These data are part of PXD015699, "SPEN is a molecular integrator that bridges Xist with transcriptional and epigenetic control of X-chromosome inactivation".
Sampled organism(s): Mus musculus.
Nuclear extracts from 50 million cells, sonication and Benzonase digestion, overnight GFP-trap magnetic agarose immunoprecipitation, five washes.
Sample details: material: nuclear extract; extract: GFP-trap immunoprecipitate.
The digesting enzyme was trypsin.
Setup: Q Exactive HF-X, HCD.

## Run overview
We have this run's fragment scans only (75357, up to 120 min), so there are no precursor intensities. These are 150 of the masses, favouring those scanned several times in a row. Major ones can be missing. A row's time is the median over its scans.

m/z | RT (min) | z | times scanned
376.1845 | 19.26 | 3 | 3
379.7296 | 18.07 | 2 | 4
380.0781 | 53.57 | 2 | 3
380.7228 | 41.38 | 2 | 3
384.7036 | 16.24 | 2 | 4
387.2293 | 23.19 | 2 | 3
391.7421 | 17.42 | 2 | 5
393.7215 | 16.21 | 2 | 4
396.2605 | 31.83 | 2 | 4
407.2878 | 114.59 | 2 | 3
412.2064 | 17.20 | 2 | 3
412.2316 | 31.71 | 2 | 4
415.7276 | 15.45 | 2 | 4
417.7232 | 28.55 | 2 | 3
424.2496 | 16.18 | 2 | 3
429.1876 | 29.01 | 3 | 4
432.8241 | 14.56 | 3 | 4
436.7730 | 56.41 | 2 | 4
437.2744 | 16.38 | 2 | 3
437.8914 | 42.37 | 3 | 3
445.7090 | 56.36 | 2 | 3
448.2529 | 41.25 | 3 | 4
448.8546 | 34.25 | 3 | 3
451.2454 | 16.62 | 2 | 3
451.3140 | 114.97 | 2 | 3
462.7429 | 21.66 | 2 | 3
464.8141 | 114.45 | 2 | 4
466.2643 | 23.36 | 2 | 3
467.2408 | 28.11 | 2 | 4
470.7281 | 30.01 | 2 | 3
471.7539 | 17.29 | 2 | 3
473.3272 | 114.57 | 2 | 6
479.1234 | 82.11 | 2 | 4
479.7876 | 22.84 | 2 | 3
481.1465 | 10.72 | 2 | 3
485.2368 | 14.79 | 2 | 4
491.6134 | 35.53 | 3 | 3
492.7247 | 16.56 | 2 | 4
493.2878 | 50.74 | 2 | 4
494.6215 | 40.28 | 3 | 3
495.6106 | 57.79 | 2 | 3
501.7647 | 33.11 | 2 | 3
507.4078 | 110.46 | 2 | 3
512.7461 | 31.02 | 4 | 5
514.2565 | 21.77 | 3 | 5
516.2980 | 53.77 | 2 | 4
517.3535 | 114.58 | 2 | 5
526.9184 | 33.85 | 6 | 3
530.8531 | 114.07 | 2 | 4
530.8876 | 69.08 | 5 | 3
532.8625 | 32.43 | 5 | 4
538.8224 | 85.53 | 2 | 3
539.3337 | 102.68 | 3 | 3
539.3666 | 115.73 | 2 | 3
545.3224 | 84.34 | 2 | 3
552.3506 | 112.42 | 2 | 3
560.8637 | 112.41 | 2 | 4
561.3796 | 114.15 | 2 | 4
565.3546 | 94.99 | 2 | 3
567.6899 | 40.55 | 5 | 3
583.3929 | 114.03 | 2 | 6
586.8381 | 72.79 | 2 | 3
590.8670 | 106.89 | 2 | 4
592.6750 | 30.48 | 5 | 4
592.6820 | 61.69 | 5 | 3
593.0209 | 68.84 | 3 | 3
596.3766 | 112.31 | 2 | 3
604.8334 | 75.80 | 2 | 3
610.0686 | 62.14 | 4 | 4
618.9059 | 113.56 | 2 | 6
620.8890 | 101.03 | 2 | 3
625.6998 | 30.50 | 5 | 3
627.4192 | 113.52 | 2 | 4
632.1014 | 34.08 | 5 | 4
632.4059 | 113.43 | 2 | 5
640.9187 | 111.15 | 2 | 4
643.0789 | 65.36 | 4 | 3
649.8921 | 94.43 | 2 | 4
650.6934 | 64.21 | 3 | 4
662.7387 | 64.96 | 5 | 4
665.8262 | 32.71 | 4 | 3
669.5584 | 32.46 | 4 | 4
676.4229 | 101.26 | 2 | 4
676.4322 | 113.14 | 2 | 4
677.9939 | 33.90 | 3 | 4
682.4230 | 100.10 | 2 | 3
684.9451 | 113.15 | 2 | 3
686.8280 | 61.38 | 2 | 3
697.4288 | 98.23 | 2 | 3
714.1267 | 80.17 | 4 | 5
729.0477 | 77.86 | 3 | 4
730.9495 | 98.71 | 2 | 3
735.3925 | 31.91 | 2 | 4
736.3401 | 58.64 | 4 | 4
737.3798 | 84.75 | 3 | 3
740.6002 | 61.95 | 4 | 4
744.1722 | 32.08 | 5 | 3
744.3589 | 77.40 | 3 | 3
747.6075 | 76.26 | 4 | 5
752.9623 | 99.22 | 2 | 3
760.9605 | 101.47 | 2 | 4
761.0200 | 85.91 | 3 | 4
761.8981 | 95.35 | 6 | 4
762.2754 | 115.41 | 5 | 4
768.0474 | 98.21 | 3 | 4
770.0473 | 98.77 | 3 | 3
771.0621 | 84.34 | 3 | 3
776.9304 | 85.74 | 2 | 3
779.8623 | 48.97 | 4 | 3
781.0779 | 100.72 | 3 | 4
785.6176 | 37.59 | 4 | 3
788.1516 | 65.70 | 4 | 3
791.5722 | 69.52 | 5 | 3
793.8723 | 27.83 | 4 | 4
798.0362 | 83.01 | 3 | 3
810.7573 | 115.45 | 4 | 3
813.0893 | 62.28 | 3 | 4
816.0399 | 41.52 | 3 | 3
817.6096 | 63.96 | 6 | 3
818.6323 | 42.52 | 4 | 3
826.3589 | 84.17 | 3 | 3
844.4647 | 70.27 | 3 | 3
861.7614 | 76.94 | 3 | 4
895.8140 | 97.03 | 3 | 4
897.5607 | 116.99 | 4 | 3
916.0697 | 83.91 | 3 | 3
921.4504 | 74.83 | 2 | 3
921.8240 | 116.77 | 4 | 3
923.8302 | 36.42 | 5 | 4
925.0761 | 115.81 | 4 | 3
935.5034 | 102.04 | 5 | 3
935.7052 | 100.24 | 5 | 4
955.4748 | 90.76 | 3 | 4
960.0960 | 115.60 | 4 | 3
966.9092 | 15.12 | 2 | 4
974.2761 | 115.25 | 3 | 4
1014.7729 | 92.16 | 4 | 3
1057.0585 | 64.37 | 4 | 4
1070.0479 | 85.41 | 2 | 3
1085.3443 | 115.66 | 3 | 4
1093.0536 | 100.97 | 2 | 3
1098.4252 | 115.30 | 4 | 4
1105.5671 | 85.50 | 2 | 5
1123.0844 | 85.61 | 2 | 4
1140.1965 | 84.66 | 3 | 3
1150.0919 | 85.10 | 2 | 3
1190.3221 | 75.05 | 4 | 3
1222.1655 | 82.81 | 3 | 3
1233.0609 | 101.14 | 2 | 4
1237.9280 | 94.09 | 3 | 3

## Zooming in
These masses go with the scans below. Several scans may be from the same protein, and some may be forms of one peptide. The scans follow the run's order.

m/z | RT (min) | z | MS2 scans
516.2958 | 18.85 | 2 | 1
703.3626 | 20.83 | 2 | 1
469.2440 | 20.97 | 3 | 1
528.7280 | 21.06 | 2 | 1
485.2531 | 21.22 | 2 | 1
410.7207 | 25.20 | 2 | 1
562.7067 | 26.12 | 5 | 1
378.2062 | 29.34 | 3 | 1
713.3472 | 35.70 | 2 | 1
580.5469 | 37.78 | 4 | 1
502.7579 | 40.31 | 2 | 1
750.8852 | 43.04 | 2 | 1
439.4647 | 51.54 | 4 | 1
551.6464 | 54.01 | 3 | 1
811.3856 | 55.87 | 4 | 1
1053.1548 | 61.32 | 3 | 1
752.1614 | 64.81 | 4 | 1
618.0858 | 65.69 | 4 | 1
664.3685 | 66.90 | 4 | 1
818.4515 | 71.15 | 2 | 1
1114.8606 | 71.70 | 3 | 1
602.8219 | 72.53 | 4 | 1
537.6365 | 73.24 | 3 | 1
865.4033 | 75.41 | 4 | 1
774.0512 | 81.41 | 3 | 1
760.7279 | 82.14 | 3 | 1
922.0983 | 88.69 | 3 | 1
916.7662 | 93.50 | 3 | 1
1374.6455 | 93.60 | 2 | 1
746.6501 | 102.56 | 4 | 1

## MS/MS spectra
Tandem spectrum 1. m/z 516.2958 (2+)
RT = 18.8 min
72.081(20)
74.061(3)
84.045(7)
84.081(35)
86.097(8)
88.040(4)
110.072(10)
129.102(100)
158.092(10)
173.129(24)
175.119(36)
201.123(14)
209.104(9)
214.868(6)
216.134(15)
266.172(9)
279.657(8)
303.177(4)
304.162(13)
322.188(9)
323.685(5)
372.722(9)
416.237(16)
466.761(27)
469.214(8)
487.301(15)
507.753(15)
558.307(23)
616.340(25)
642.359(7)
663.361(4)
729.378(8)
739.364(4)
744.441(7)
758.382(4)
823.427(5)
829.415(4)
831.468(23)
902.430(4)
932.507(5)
Ions assigned:
175.119 y1
303.177 y2
487.301 y4
744.441 y6
372.722 y6^2
831.468 y7
416.237 y7^2
466.761 y8^2
201.123 b2
158.092 y1-17
173.129 a2
216.134 internal SK
72.081 imm. V
74.061 imm. T
84.045 imm. E-18
84.081 imm. K-17
86.097 imm. L/I
Shortlist: {"VTSKEALQR": 0.99}

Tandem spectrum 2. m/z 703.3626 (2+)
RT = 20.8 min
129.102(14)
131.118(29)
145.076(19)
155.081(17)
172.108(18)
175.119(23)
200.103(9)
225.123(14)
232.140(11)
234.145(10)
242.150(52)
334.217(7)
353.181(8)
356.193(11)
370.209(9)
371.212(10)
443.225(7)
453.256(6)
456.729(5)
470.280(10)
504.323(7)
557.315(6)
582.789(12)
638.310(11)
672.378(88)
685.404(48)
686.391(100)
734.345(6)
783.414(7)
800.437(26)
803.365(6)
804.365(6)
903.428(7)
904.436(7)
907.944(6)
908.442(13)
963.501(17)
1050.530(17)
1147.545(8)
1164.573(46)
Ions assigned:
175.119 y1
232.140 y2
672.378 y6
800.437 y7
963.501 y8
1050.530 y9
1164.573 y10
582.789 y10^2
242.150 b2
356.193 b3
443.225 b4
734.345 b6
557.315 y5-18
783.414 y7-17
1147.545 y10-17
638.310 y11-17^2
225.123 b2-17
Shortlist: {"LQNSYQPTNKGR": 0.99}

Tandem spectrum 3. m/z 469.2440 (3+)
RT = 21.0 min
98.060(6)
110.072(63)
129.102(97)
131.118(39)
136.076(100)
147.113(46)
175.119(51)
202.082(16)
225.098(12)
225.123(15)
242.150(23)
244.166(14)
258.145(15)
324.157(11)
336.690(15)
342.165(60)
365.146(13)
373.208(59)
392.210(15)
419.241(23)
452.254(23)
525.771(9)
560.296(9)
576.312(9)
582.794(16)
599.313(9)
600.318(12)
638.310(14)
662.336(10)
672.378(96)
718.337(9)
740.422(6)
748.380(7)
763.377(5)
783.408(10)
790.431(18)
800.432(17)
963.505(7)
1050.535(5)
The same neutral mass as scan 2, in a different charge state and at about the same time. The peaks in common include scan 2's b2, y1, y6, y7, y8, y9 and y10^2.
Ions assigned:
175.119 y1
672.378 y6
336.690 y6^2
800.432 y7
963.505 y8
1050.535 y9
525.771 y9^2
582.794 y10^2
242.150 b2
783.408 y7-17
392.210 y7-17^2
638.310 y11-17^2
225.123 b2-17
365.146 internal NSY
136.076 imm. Y
Shortlist: {"LQNSYQPTNKGR": 0.99}

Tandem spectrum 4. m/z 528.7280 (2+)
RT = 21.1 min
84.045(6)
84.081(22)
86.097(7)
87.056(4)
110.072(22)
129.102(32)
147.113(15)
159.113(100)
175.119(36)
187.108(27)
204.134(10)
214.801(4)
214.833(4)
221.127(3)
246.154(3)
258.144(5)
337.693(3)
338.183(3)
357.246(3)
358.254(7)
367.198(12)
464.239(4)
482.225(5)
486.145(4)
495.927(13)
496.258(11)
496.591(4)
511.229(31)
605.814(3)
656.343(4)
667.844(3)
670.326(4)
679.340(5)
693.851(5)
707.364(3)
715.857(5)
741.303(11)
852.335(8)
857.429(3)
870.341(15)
Ions assigned:
147.113 y1
204.134 y2
367.198 y3
482.225 y4
741.303 y7
870.341 y8
187.108 b2
129.102 y1-18
852.335 y8-18
159.113 a2
84.045 imm. E-18
84.081 imm. K-17
Shortlist: {"SVEGSDDYGK": 0.99}

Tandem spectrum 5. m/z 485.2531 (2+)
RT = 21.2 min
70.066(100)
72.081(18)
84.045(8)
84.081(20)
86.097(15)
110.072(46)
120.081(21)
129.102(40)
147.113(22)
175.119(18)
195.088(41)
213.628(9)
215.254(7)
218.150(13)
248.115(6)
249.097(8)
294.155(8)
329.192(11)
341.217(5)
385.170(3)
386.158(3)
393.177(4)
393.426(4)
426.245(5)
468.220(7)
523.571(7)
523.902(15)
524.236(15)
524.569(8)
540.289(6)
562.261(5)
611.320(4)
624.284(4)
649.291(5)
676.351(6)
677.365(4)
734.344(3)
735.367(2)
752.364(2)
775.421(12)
Ions assigned:
147.113 y1
218.150 y2
676.351 y6
775.421 y7
195.088 b2
294.155 b3
752.364 b7
129.102 y1-18
734.344 b7-18
72.081 imm. V
84.045 imm. E-18
84.081 imm. K-17
86.097 imm. L/I
110.072 imm. H
Shortlist: {"GHVELSEAK": 0.95}

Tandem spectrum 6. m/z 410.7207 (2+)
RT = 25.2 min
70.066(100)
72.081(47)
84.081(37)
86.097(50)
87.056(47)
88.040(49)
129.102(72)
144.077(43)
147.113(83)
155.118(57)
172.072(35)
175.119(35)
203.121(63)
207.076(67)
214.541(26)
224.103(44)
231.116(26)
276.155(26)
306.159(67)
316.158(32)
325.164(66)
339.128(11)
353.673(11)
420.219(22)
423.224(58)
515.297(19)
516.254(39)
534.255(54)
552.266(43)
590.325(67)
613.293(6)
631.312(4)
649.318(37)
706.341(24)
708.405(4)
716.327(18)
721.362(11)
Ions assigned:
175.119 y1
420.219 y4
590.325 y6
721.362 y7
231.116 b2
316.158 y3-17
203.121 a2
72.081 imm. V
Shortlist: {"VMAVSSAR": 0.95}

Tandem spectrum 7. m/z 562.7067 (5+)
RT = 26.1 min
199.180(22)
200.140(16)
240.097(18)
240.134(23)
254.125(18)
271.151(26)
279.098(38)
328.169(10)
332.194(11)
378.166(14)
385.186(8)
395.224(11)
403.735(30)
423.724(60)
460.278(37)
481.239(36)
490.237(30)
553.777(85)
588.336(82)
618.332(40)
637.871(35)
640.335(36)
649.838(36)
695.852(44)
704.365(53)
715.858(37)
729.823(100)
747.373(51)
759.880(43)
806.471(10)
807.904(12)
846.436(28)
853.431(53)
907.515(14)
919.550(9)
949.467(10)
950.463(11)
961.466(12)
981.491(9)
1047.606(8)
Ions assigned:
332.194 y3
981.491 y8
640.335 y11^2
704.365 y12^2
806.471 b7
403.735 b7^2
919.550 b8
460.278 b8^2
1047.606 b9
588.336 b10^2
637.871 b11^2
200.140 y2-18
695.852 y12-17^2
759.880 y13-17^2
395.224 b7-17^2
385.186 internal QQQ
Shortlist: {"KRPAPQQIQQVQQQAVQNRNHNAK": 0.90}

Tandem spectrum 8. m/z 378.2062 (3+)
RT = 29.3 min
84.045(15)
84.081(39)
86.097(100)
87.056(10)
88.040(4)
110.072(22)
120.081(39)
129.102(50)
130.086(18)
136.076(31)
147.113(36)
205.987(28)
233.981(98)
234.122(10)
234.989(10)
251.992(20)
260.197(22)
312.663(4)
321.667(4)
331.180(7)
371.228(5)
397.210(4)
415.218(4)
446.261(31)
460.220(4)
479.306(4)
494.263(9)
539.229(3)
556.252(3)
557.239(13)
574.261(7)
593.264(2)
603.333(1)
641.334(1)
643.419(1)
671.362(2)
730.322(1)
Ions assigned:
147.113 y1
260.197 y2
446.261 y4
331.180 b3
460.220 b4
574.261 b5
129.102 y1-18
130.086 y1-17
371.228 y3-18
556.252 b5-18
557.239 b5-17
84.045 imm. E-18
84.081 imm. K-17
86.097 imm. L/I
87.056 imm. N
Shortlist: {"KAMENIGELK": 0.99}

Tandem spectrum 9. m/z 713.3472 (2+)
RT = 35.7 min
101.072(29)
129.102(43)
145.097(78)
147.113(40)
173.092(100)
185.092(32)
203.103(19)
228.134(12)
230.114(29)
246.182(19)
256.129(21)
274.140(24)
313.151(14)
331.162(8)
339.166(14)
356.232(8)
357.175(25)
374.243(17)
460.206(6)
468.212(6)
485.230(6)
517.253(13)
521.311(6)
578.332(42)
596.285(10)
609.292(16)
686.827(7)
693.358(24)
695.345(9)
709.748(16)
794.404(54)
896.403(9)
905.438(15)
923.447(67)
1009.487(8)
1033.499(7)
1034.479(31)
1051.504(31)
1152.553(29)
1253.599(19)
Ions assigned:
147.113 y1
246.182 y2
374.243 y3
521.311 y4
578.332 y5
693.358 y6
794.404 y7
923.447 y8
1051.504 y9
1152.553 y10
1253.599 y11
173.092 b2
274.140 b3
129.102 y1-18
356.232 y3-18
905.438 y8-18
1033.499 y9-18
1034.479 y9-17
517.253 y9-18^2
256.129 b3-18
357.175 b4-18
145.097 a2
185.092 internal TT-18
203.103 internal TT
228.134 internal QV
230.114 internal TQ
313.151 internal TTQ-18
331.162 internal TTQ
460.206 internal TTQE
101.072 imm. Q
Shortlist: {"TATTQETDGFQVK": 0.99}

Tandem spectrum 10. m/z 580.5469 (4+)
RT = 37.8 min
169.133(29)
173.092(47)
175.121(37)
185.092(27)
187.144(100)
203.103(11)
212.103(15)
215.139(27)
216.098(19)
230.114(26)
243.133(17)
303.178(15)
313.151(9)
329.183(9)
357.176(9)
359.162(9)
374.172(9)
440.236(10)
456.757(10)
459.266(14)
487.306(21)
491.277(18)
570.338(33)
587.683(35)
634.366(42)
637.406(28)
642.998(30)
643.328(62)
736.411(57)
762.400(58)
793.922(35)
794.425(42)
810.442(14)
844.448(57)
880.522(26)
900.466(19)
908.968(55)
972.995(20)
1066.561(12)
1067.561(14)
Ions assigned:
175.121 y1
487.306 y4
456.757 y8^2
570.338 y10^2
634.366 y11^2
736.411 y13^2
491.277 y13^3
793.922 y14^2
844.448 y15^2
908.968 y16^2
972.995 y17^2
173.092 b2
900.466 y16-17^2
357.176 b4-18
185.092 internal TT-18
203.103 internal TT
212.103 internal TQ-18
230.114 internal TQ
794.425 y14^2 isotope
Shortlist: {"TATTQETDGFQVKRPGDVNVR": 0.99}

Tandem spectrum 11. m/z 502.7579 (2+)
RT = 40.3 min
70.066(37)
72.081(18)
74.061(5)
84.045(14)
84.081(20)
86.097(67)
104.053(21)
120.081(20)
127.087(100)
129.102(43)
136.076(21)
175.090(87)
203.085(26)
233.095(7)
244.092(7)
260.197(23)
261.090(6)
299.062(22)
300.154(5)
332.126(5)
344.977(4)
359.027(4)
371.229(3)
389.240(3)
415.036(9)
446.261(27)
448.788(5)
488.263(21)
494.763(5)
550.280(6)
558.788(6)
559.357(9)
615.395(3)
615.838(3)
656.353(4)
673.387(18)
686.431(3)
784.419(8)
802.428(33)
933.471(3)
Relative to scan 8, the neutral mass is about 128.10 Da lighter. Shared peaks include scan 8's y2 and y4. Moved by the same mass: scan 8's b3 to 203.085 (b2 here), b4 to 332.126 (b3 here).
Ions assigned:
260.197 y2
389.240 y3
446.261 y4
673.387 y6
802.428 y7
933.471 y8
203.085 b2
332.126 b3
129.102 y1-18
371.229 y3-18
784.419 y7-18
175.090 a2
233.095 internal ME-28
244.092 internal EN
261.090 internal ME
300.154 internal IGE
84.045 imm. E-18
84.081 imm. K-17
86.097 imm. L/I
104.053 imm. M
Shortlist: {"AMENIGELK": 0.99}

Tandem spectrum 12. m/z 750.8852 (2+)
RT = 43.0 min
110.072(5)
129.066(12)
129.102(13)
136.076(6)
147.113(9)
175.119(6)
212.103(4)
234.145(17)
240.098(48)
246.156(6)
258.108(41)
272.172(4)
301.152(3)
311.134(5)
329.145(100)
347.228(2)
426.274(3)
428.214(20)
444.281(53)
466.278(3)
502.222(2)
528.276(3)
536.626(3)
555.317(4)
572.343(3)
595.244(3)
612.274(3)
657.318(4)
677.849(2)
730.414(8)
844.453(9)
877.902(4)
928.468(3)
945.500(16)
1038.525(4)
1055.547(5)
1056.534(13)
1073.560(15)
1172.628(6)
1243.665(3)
Ions assigned:
147.113 y1
234.145 y2
347.228 y3
444.281 y4
572.343 y5
730.414 y7
844.453 y8
945.500 y9
1073.560 y10
1172.628 y11
1243.665 y12
258.108 b2
329.145 b3
428.214 b4
657.318 b6
129.102 y1-18
426.274 y4-18
555.317 y5-17
928.468 y9-17
1055.547 y10-18
1056.534 y10-17
528.276 y10-18^2
677.849 y13-17^2
240.098 b2-18
311.134 b3-18
301.152 a3
Shortlist: {"(ac)-SQAVQTNGTQPLSK": 0.99}

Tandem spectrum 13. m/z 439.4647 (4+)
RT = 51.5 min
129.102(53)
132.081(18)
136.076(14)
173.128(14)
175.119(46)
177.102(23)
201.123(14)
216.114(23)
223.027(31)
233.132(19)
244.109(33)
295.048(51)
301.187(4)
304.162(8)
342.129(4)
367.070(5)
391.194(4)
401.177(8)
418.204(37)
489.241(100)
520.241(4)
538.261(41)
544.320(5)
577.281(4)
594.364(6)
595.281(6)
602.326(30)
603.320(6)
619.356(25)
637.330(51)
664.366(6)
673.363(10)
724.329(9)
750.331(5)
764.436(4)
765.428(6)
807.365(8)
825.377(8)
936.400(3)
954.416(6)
Ions assigned:
175.119 y1
304.162 y2
418.204 y3
489.241 y4
602.326 y5
673.363 y6
595.281 b5
724.329 b6
825.377 b7
954.416 b8
401.177 y3-17
577.281 b5-18
807.365 b7-18
177.102 a2
391.194 internal KFD
520.241 internal KFDE
Shortlist: {"GFKFDETEQALANER": 0.99}

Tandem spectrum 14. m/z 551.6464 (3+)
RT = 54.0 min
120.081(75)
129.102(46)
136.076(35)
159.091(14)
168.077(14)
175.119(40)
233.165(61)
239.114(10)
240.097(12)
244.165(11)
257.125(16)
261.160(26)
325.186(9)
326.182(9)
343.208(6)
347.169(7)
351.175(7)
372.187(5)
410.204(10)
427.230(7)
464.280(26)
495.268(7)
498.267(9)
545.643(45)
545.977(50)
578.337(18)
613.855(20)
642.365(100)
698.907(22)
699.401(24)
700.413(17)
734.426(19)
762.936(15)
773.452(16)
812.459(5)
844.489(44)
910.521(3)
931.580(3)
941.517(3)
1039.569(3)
Ions assigned:
175.119 y1
343.208 y3
700.413 y6
464.280 y8^2
578.337 y10^2
613.855 y11^2
642.365 y12^2
698.907 y13^2
734.426 y14^2
762.936 y15^2
257.125 b3
427.230 b5
498.267 b6
326.182 y3-17
910.521 y8-17
1039.569 y9-17
168.077 b2-18
239.114 b3-18
240.097 b3-17
410.204 b5-17
545.643 precursor-18^3
233.165 internal FL-28
261.160 internal FL
120.081 imm. F
545.977 precursor-18^3 isotope
Shortlist: {"QGALGAVEARPFLPAR": 0.99}

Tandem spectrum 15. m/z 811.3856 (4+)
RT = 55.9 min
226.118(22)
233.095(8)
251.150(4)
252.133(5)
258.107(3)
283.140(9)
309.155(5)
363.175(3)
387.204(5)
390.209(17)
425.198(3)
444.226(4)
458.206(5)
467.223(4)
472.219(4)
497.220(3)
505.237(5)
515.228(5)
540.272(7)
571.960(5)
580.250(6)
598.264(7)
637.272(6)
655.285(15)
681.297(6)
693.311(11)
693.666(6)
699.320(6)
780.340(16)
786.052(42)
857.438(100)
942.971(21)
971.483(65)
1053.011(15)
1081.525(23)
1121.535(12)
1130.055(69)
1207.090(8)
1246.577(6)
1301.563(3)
Ions assigned:
390.209 y3
505.237 y4
1246.577 y12
857.438 y16^2
571.960 y16^3
942.971 y18^2
971.483 y19^2
1053.011 y20^2
1081.525 y21^2
1130.055 y22^2
786.052 y23^3
1207.090 y24^2
233.095 b2
458.206 b4
515.228 b5
1301.563 b13
1121.535 y22-17^2
497.220 b5-18
681.297 b7-18
226.118 internal PQ
252.133 internal GPP
283.140 internal PQG
309.155 internal GPPG
467.223 internal PQGPS
472.219 internal PPGYG
598.264 internal PQGPSM
Shortlist: {"MTPQGPSMGPPGYGGNPSVR(me2)PGLAQSGMDQSR": 0.85}

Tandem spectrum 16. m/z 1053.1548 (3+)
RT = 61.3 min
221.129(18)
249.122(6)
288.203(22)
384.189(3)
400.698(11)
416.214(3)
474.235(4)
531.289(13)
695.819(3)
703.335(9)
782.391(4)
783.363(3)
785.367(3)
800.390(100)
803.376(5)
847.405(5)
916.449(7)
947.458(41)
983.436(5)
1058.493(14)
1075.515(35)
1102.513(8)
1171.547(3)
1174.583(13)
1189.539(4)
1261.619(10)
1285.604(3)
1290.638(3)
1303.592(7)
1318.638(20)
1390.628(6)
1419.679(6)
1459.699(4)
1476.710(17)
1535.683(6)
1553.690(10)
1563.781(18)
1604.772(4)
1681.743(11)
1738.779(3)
Ions assigned:
288.203 y2
531.289 y4
703.335 y6
800.390 y7
400.698 y7^2
947.458 y8
474.235 y8^2
1075.515 y9
1174.583 y10
1261.619 y11
1318.638 y12
1419.679 y13
1476.710 y14
1604.772 y15
249.122 b2
803.376 b8
916.449 b9
1102.513 b11
1189.539 b12
1303.592 b13
1390.628 b14
695.819 b14^2
1553.690 b15
1681.743 b16
1738.779 b17
782.391 y7-18
783.363 y7-17
1058.493 y9-17
1459.699 y14-17
785.367 b8-18
1171.547 b12-18
1535.683 b15-18
983.436 b20-18^2
221.129 a2
Shortlist: {"TFSGSVSHLGESNSYQGTGSVQFPGDQDLR": 0.99}

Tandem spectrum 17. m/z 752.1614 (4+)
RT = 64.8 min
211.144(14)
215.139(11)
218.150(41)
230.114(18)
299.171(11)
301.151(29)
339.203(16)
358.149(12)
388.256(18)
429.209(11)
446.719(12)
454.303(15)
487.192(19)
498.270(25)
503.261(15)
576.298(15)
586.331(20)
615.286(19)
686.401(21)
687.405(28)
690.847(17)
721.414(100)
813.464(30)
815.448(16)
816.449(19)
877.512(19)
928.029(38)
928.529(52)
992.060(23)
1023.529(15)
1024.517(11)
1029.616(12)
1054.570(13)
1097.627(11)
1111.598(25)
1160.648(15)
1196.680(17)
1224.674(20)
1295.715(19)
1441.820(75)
Ions assigned:
218.150 y2
388.256 y4
1029.616 y10
1160.648 y11
1441.820 y14
721.414 y14^2
813.464 y16^2
877.512 y17^2
928.029 y18^2
992.060 y19^2
358.149 b3
487.192 b4
615.286 b5
1023.529 b9
576.298 b10^2
690.847 b12^2
446.719 b8-18^2
503.261 b9-18^2
211.144 internal PI
230.114 internal QT
301.151 internal TQA
339.203 internal PIQ
429.209 internal QTQA
928.529 y18^2 isotope
Shortlist: {"HGYEKPTPIQTQAIPAIMSGRDLIGIAK": 0.90}

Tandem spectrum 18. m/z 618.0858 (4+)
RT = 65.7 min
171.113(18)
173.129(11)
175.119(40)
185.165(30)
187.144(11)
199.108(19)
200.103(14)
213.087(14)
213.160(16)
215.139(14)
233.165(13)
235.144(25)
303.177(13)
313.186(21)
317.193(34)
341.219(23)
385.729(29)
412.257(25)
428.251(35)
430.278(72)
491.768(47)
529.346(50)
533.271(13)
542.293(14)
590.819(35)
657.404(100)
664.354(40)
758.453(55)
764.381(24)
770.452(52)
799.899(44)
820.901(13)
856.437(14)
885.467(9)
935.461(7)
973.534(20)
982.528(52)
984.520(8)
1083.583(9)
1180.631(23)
Ions assigned:
175.119 y1
317.193 y3
430.278 y4
529.346 y5
657.404 y7
758.453 y8
764.381 b14^2
799.899 b15^2
856.437 b16^2
171.113 internal AV
187.144 internal LT-28
213.087 internal DP
215.139 internal LT
Shortlist: {"LRGKEDPWNSISSGALTGAVLAAR": 0.90}
Likely also present: LVQAIFPTPDPAALKDR (3+, m/z 618.02): b2 213.160, b3 341.219, b4 412.257, y7 770.452, y9 982.528, y10 1083.583, y11 1180.631

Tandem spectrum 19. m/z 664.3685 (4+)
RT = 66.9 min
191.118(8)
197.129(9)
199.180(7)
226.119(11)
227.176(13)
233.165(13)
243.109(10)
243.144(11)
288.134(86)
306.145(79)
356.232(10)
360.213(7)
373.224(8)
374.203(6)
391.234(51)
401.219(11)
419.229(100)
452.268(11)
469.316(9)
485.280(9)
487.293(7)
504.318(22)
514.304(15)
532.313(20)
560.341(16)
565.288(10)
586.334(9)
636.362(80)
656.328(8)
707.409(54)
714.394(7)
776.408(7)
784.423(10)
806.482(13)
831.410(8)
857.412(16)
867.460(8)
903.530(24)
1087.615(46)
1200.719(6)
Ions assigned:
560.341 y5
707.409 y6
806.482 y7
903.530 y8
452.268 y8^2
1087.615 y10
243.109 b2
857.412 b8
784.423 b14^2
867.460 b16-18^2
356.232 internal LNK
469.316 internal LNKL
Shortlist: {"NQDKGISNLELNKLPSPVFAQTLK": 0.90}

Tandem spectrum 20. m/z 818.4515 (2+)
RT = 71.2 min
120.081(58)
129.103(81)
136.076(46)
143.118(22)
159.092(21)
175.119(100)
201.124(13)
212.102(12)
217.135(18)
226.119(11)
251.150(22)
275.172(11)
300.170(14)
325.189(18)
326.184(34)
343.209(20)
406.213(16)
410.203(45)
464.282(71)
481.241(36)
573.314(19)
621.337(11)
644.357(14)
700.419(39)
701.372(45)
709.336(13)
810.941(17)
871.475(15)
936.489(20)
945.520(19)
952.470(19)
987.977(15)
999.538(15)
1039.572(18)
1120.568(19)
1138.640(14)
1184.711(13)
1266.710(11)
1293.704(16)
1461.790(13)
Compared with scan 14, the neutral mass is about 17.03 Da lighter. The peaks in common include that scan's y1, y3, y6 and y8^2. Shifted by that mass: scan 14's b5 to 410.203, b6 to 481.241.
Ions assigned:
175.119 y1
343.209 y3
700.419 y6
464.282 y8^2
410.203 b5
481.241 b6
936.489 b10
1293.704 b13
1461.790 b15
326.184 y3-17
1039.572 y9-17
1138.640 y10-17
1266.710 y12-17
212.102 a3
120.081 imm. F
Shortlist: {"(pyro)-QGALGAVEARPFLPAR": 0.90}

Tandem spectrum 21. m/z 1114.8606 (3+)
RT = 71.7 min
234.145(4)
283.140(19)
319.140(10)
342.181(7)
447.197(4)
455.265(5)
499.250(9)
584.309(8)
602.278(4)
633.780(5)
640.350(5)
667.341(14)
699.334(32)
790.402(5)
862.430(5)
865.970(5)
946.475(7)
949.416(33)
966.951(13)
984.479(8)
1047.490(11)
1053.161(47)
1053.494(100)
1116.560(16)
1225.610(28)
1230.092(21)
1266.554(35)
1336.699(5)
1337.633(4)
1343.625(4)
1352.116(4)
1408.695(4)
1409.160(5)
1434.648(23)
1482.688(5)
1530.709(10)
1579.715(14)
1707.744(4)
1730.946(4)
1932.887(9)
Ions assigned:
319.140 y2
447.197 y3
949.416 y7
1266.554 y10
633.780 y10^2
1434.648 y12
1707.744 y15
1932.887 y17
966.951 y17^2
1230.092 y22^2
1352.116 y24^2
1530.709 y27^2
1053.161 y28^3
283.140 b3
640.350 b6
1343.625 y24-17^2
342.181 internal PPF
455.265 internal PPFL
499.250 internal PKEGS
584.309 internal PPFLE
602.278 internal PFLED
699.334 internal PPFLED
1053.494 y28^3 isotope
Shortlist: {"NAPPFLEDPSQLTPKEGSPAPGYPNYQQYH": 0.90}

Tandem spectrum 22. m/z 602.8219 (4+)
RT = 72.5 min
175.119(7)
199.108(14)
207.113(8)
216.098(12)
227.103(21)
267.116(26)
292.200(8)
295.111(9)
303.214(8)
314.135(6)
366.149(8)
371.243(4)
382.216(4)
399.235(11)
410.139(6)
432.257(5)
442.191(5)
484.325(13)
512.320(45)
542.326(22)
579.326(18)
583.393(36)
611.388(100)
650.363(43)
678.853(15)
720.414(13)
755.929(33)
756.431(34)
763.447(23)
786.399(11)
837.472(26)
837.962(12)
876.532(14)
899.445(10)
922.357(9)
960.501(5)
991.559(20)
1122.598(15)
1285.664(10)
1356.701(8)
Ions assigned:
303.214 y2
432.257 y3
579.326 y4
650.363 y5
763.447 y6
876.532 y7
991.559 y8
1122.598 y9
1285.664 y10
1356.701 y11
678.853 y11^2
786.399 y13^2
899.445 y15^2
399.235 b3
512.320 b4
611.388 b5
371.243 a3
484.325 a4
583.393 a5
199.108 internal PE-28
216.098 internal SQ
227.103 internal PE
267.116 internal YM-28
295.111 internal YM
314.135 internal PES
366.149 internal AYM
410.139 internal YMD
442.191 internal PESQ
Shortlist: {"IRELVPESQAYMDLLAFERK": 0.99}

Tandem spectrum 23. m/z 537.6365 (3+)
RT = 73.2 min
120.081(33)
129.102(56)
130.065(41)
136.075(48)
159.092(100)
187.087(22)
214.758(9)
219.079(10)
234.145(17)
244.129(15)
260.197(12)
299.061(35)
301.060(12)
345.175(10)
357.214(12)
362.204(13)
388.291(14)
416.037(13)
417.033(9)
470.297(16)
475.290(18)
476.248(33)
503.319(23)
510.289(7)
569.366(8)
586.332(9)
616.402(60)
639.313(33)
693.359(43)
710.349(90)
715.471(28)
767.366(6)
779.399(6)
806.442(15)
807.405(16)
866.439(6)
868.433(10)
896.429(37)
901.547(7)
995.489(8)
Ions assigned: none
Shortlist: unidentified
A peptide near this m/z would explain some peaks: YDKTWLLSMIQSK (3+, m/z 538.29): y2 234.145, y3 362.204, y4 475.290, y6 693.359, y7 806.442, b6 807.405

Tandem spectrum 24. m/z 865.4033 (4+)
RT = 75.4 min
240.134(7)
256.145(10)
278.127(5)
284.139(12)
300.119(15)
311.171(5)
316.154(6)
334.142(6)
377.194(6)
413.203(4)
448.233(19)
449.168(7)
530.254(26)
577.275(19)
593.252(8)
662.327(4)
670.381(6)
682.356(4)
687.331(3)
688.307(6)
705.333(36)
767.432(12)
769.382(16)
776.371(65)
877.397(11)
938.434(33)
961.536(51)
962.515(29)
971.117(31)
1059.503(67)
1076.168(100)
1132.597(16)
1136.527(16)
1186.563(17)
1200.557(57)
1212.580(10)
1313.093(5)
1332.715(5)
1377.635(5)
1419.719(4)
Ions assigned:
278.127 y2
377.194 y3
448.233 y4
577.275 y5
705.333 y6
776.371 y7
1059.503 y9
530.254 y9^2
971.117 y24^3
1076.168 y27^3
334.142 b3
449.168 b4
1136.527 b19^2
1200.557 b20^2
1377.635 b23^2
688.307 y6-17
256.145 internal PW-28
284.139 internal PW
Shortlist: {"TMTDVVGNPEEERRAEFYFQPWAQEAVCR": 0.90}

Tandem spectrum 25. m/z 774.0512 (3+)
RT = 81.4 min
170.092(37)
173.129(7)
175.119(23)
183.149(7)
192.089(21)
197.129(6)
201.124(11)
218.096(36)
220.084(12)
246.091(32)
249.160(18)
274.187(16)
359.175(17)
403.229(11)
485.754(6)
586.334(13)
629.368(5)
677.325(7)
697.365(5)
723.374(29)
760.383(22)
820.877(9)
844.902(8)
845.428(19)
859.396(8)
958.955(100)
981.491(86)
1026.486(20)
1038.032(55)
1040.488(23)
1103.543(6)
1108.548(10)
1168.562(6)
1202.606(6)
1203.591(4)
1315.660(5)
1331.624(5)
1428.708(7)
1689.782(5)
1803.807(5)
Ions assigned:
175.119 y1
274.187 y2
403.229 y3
760.383 y6
845.428 y14^2
981.491 y17^2
1038.032 y18^2
1103.543 y19^2
246.091 b2
359.175 b3
723.374 b13^2
1428.708 b13-17
218.096 a2
Shortlist: {"NMLGSQMLPARVFDLEDEVR": 0.90}

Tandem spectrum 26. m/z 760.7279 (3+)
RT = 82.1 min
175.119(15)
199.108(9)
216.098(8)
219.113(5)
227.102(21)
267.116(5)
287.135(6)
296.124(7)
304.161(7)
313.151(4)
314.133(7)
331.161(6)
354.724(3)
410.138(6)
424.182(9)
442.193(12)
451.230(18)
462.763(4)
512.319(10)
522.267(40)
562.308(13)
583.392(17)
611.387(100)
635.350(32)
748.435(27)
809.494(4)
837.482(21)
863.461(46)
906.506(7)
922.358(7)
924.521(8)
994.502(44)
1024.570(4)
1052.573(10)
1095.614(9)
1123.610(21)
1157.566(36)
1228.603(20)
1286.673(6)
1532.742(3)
Relative to scan 22, the neutral mass is about 128.10 Da lighter. Recurring here: scan 22's b4 and b5. Moved by the same mass: that scan's y2 to 175.119 (y1 here), y3 to 304.161 (y2 here), y4 to 451.230 (y3 here), y5 to 522.267 (y4 here), y6 to 635.350 (y5 here).
Ions assigned:
175.119 y1
304.161 y2
451.230 y3
522.267 y4
635.350 y5
748.435 y6
863.461 y7
994.502 y8
1157.566 y9
1228.603 y10
512.319 b4
611.387 b5
354.724 b6^2
837.482 b7
924.521 b8
462.763 b8^2
1052.573 b9
1123.610 b10
562.308 b10^2
1286.673 b11
1532.742 b13
287.135 y2-17
906.506 b8-18
583.392 a5
1095.614 a10
199.108 internal PE-28
216.098 internal SQ
219.113 internal AF
227.102 internal PE
296.124 internal PES-18
314.133 internal PES
410.138 internal YMD
442.193 internal PESQ
Shortlist: {"IRELVPESQAYMDLLAFER": 0.99}

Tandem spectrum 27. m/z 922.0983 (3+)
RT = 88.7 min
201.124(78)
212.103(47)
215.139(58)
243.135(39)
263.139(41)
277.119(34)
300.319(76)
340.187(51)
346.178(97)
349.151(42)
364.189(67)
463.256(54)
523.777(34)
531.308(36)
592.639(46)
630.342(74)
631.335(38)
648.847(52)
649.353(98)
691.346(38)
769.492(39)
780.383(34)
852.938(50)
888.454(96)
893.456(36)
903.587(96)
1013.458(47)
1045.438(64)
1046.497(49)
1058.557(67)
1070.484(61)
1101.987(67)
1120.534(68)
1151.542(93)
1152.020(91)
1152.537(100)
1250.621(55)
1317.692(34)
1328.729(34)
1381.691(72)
Ions assigned:
630.342 y5
1045.438 y17^2
1101.987 y18^2
201.124 b2
364.189 b3
463.256 b4
346.178 b3-18
Shortlist: {"VTYVVLDEADRMFDM(ox)GFEPQVMR": 0.75, "VTYVVLDEADRM(ox)FDMGFEPQVMR": 0.10}
Localization is not certain.

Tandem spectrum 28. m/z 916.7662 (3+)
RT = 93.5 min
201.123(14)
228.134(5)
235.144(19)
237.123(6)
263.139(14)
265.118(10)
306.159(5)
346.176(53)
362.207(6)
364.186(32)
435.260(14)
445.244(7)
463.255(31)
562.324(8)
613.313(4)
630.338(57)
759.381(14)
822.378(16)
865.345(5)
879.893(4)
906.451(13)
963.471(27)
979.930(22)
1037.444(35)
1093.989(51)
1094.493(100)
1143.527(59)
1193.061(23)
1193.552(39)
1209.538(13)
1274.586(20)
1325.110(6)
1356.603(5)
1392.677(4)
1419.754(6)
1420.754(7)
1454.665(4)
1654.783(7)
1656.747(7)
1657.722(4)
Ions assigned:
306.159 y2
630.338 y5
759.381 y6
906.451 y7
963.471 y8
1209.538 y10
1356.603 y11
822.378 y13^2
879.893 y14^2
979.930 y16^2
1037.444 y17^2
1093.989 y18^2
1143.527 y19^2
1193.061 y20^2
1274.586 y21^2
1325.110 y22^2
201.123 b2
364.186 b3
463.255 b4
562.324 b5
1392.677 b12
1654.783 b14
613.313 y5-17
346.176 b3-18
445.244 b4-18
435.260 a4
228.134 internal QV
235.144 internal YV-28
237.123 internal TY-28
263.139 internal YV
265.118 internal TY
362.207 internal YVV
1094.493 y18^2 isotope
Shortlist: {"VTYVVLDEADRMFDMGFEPQVMR": 0.99}

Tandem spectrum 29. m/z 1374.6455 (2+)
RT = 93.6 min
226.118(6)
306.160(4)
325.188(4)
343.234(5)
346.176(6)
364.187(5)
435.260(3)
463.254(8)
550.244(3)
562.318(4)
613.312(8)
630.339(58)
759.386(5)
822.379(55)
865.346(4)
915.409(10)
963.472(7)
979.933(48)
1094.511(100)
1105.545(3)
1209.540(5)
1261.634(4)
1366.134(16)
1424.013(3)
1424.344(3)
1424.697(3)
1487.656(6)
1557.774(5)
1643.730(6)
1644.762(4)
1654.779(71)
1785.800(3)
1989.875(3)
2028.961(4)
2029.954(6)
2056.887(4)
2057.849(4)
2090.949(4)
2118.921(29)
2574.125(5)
Same neutral mass as scan 28, in a different charge state and at about the same time. Shared peaks include that scan's b14, y2, y5, y6, y8, y10, y13^2 and y16^2.
Ions assigned:
306.160 y2
630.339 y5
759.386 y6
963.472 y8
1094.511 y9
1209.540 y10
1487.656 y12
1643.730 y13
822.379 y13^2
915.409 y15^2
979.933 y16^2
364.187 b3
463.254 b4
562.318 b5
1105.545 b10
1261.634 b11
1654.779 b14
1785.800 b15
613.312 y5-17
346.176 b3-18
435.260 a4
1366.134 precursor-17^2
226.118 internal PQ
325.188 internal PQV
550.244 internal DRMF
Shortlist: {"VTYVVLDEADRMFDMGFEPQVMR": 0.99}

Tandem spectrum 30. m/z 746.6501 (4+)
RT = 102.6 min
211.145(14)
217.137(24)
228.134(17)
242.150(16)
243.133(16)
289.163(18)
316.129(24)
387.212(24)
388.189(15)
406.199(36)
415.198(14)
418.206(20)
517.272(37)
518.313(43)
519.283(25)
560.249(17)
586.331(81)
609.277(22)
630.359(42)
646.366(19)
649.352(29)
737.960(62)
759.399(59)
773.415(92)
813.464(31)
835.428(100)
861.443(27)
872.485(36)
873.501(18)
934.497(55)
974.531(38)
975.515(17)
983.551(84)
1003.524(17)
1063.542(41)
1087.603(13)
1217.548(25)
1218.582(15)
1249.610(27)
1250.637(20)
Ions assigned:
289.163 y2
418.206 y3
517.272 y4
630.359 y5
759.399 y6
872.485 y7
1003.524 y8
Shortlist: {"ALINSQELGDEKIQIVTQMLELVENR": 0.90}

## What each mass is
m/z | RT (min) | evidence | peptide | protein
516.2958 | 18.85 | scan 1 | VTSKEALQR | Ddx46
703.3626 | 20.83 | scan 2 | LQNSYQPTNKGR | Ddx46
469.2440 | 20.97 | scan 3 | LQNSYQPTNKGR | Ddx46
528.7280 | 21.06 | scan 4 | SVEGSDDYGK | Cdk12
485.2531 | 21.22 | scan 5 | GHVELSEAK | Zc3hav1l
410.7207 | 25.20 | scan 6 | VMAVSSAR | Zc3hav1l
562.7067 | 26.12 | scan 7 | KRPAPQQIQQVQQQAVQNRNHNAK | Smarcd1
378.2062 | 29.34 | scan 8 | KAMENIGELK | Ddx46
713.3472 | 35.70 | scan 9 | TATTQETDGFQVK | Smarcd1
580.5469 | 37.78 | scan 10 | TATTQETDGFQVKRPGDVNVR | Smarcd1
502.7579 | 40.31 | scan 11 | AMENIGELK | Ddx46
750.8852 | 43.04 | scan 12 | (ac)-SQAVQTNGTQPLSK | Rnf2
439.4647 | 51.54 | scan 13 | GFKFDETEQALANER | Ddx46
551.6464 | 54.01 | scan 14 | QGALGAVEARPFLPAR | Zc3hav1l
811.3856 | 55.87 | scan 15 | MTPQGPSMGPPGYGGNPSVR(me2)PGLAQSGMDQSR | Smarcd1
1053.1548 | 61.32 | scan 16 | TFSGSVSHLGESNSYQGTGSVQFPGDQDLR | Cdk12
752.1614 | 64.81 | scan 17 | HGYEKPTPIQTQAIPAIMSGRDLIGIAK | Ddx46
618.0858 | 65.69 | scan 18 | LRGKEDPWNSISSGALTGAVLAAR | Timm17b
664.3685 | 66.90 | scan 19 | NQDKGISNLELNKLPSPVFAQTLK | Mphosph8
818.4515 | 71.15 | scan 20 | (pyro)-QGALGAVEARPFLPAR | Zc3hav1l
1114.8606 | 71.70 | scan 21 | NAPPFLEDPSQLTPKEGSPAPGYPNYQQYH | Timm17b
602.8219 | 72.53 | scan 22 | IRELVPESQAYMDLLAFERK | Smarcd1 (or a close relative)
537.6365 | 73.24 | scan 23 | not assigned | -
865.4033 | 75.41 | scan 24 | TMTDVVGNPEEERRAEFYFQPWAQEAVCR | Smarcd1
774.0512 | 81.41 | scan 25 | NMLGSQMLPARVFDLEDEVR | Wdr18
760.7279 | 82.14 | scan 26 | IRELVPESQAYMDLLAFER | Smarcd1 (or a close relative)
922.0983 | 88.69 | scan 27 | VTYVVLDEADRMFDM(ox)GFEPQVMR (site uncertain) | Ddx46
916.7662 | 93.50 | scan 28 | VTYVVLDEADRMFDMGFEPQVMR | Ddx46
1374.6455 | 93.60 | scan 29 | VTYVVLDEADRMFDMGFEPQVMR | Ddx46
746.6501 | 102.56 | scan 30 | ALINSQELGDEKIQIVTQMLELVENR | Ing2

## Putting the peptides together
- Scans 1, 2, 3, 8, 11, 13, 17, 27, 28 and 29: 7 peptides of Probable ATP-dependent RNA helicase DDX46 (Ddx46, Q569Z5). These scans cover residues 177-186, 390-417, 523-545, 777-791, 950-958 and 1017-1028 of its 1032 residues.
- Scans 4 and 16: 2 peptides of Cyclin-dependent kinase 12 (Cdk12, Q14AX6). These scans cover residues 153-162 and 1371-1400 of its 1484 residues.
- Scans 5, 6, 14 and 20: 3 peptides of Zinc finger CCCH-type antiviral protein 1-like (Zc3hav1l, Q8BFR1). These scans cover residues 28-36, 86-93 and 273-288 of its 296 residues.
- Scans 7, 9, 10, 15, 22, 24 and 26: 7 peptides of SWI/SNF-related matrix-associated actin-dependent regulator of chromatin subfamily D member 1 (Smarcd1, Q61466). These scans cover residues 69-124, 137-156, 261-281 and 465-493 of its 515 residues. 2 of the peptides could also come from a close relative.
- Scans 18 and 21: 2 peptides of Mitochondrial import inner membrane translocase subunit Tim17-B (Timm17b, Q9Z0V7). These scans cover residues 83-106 and 143-172 of its 172 residues.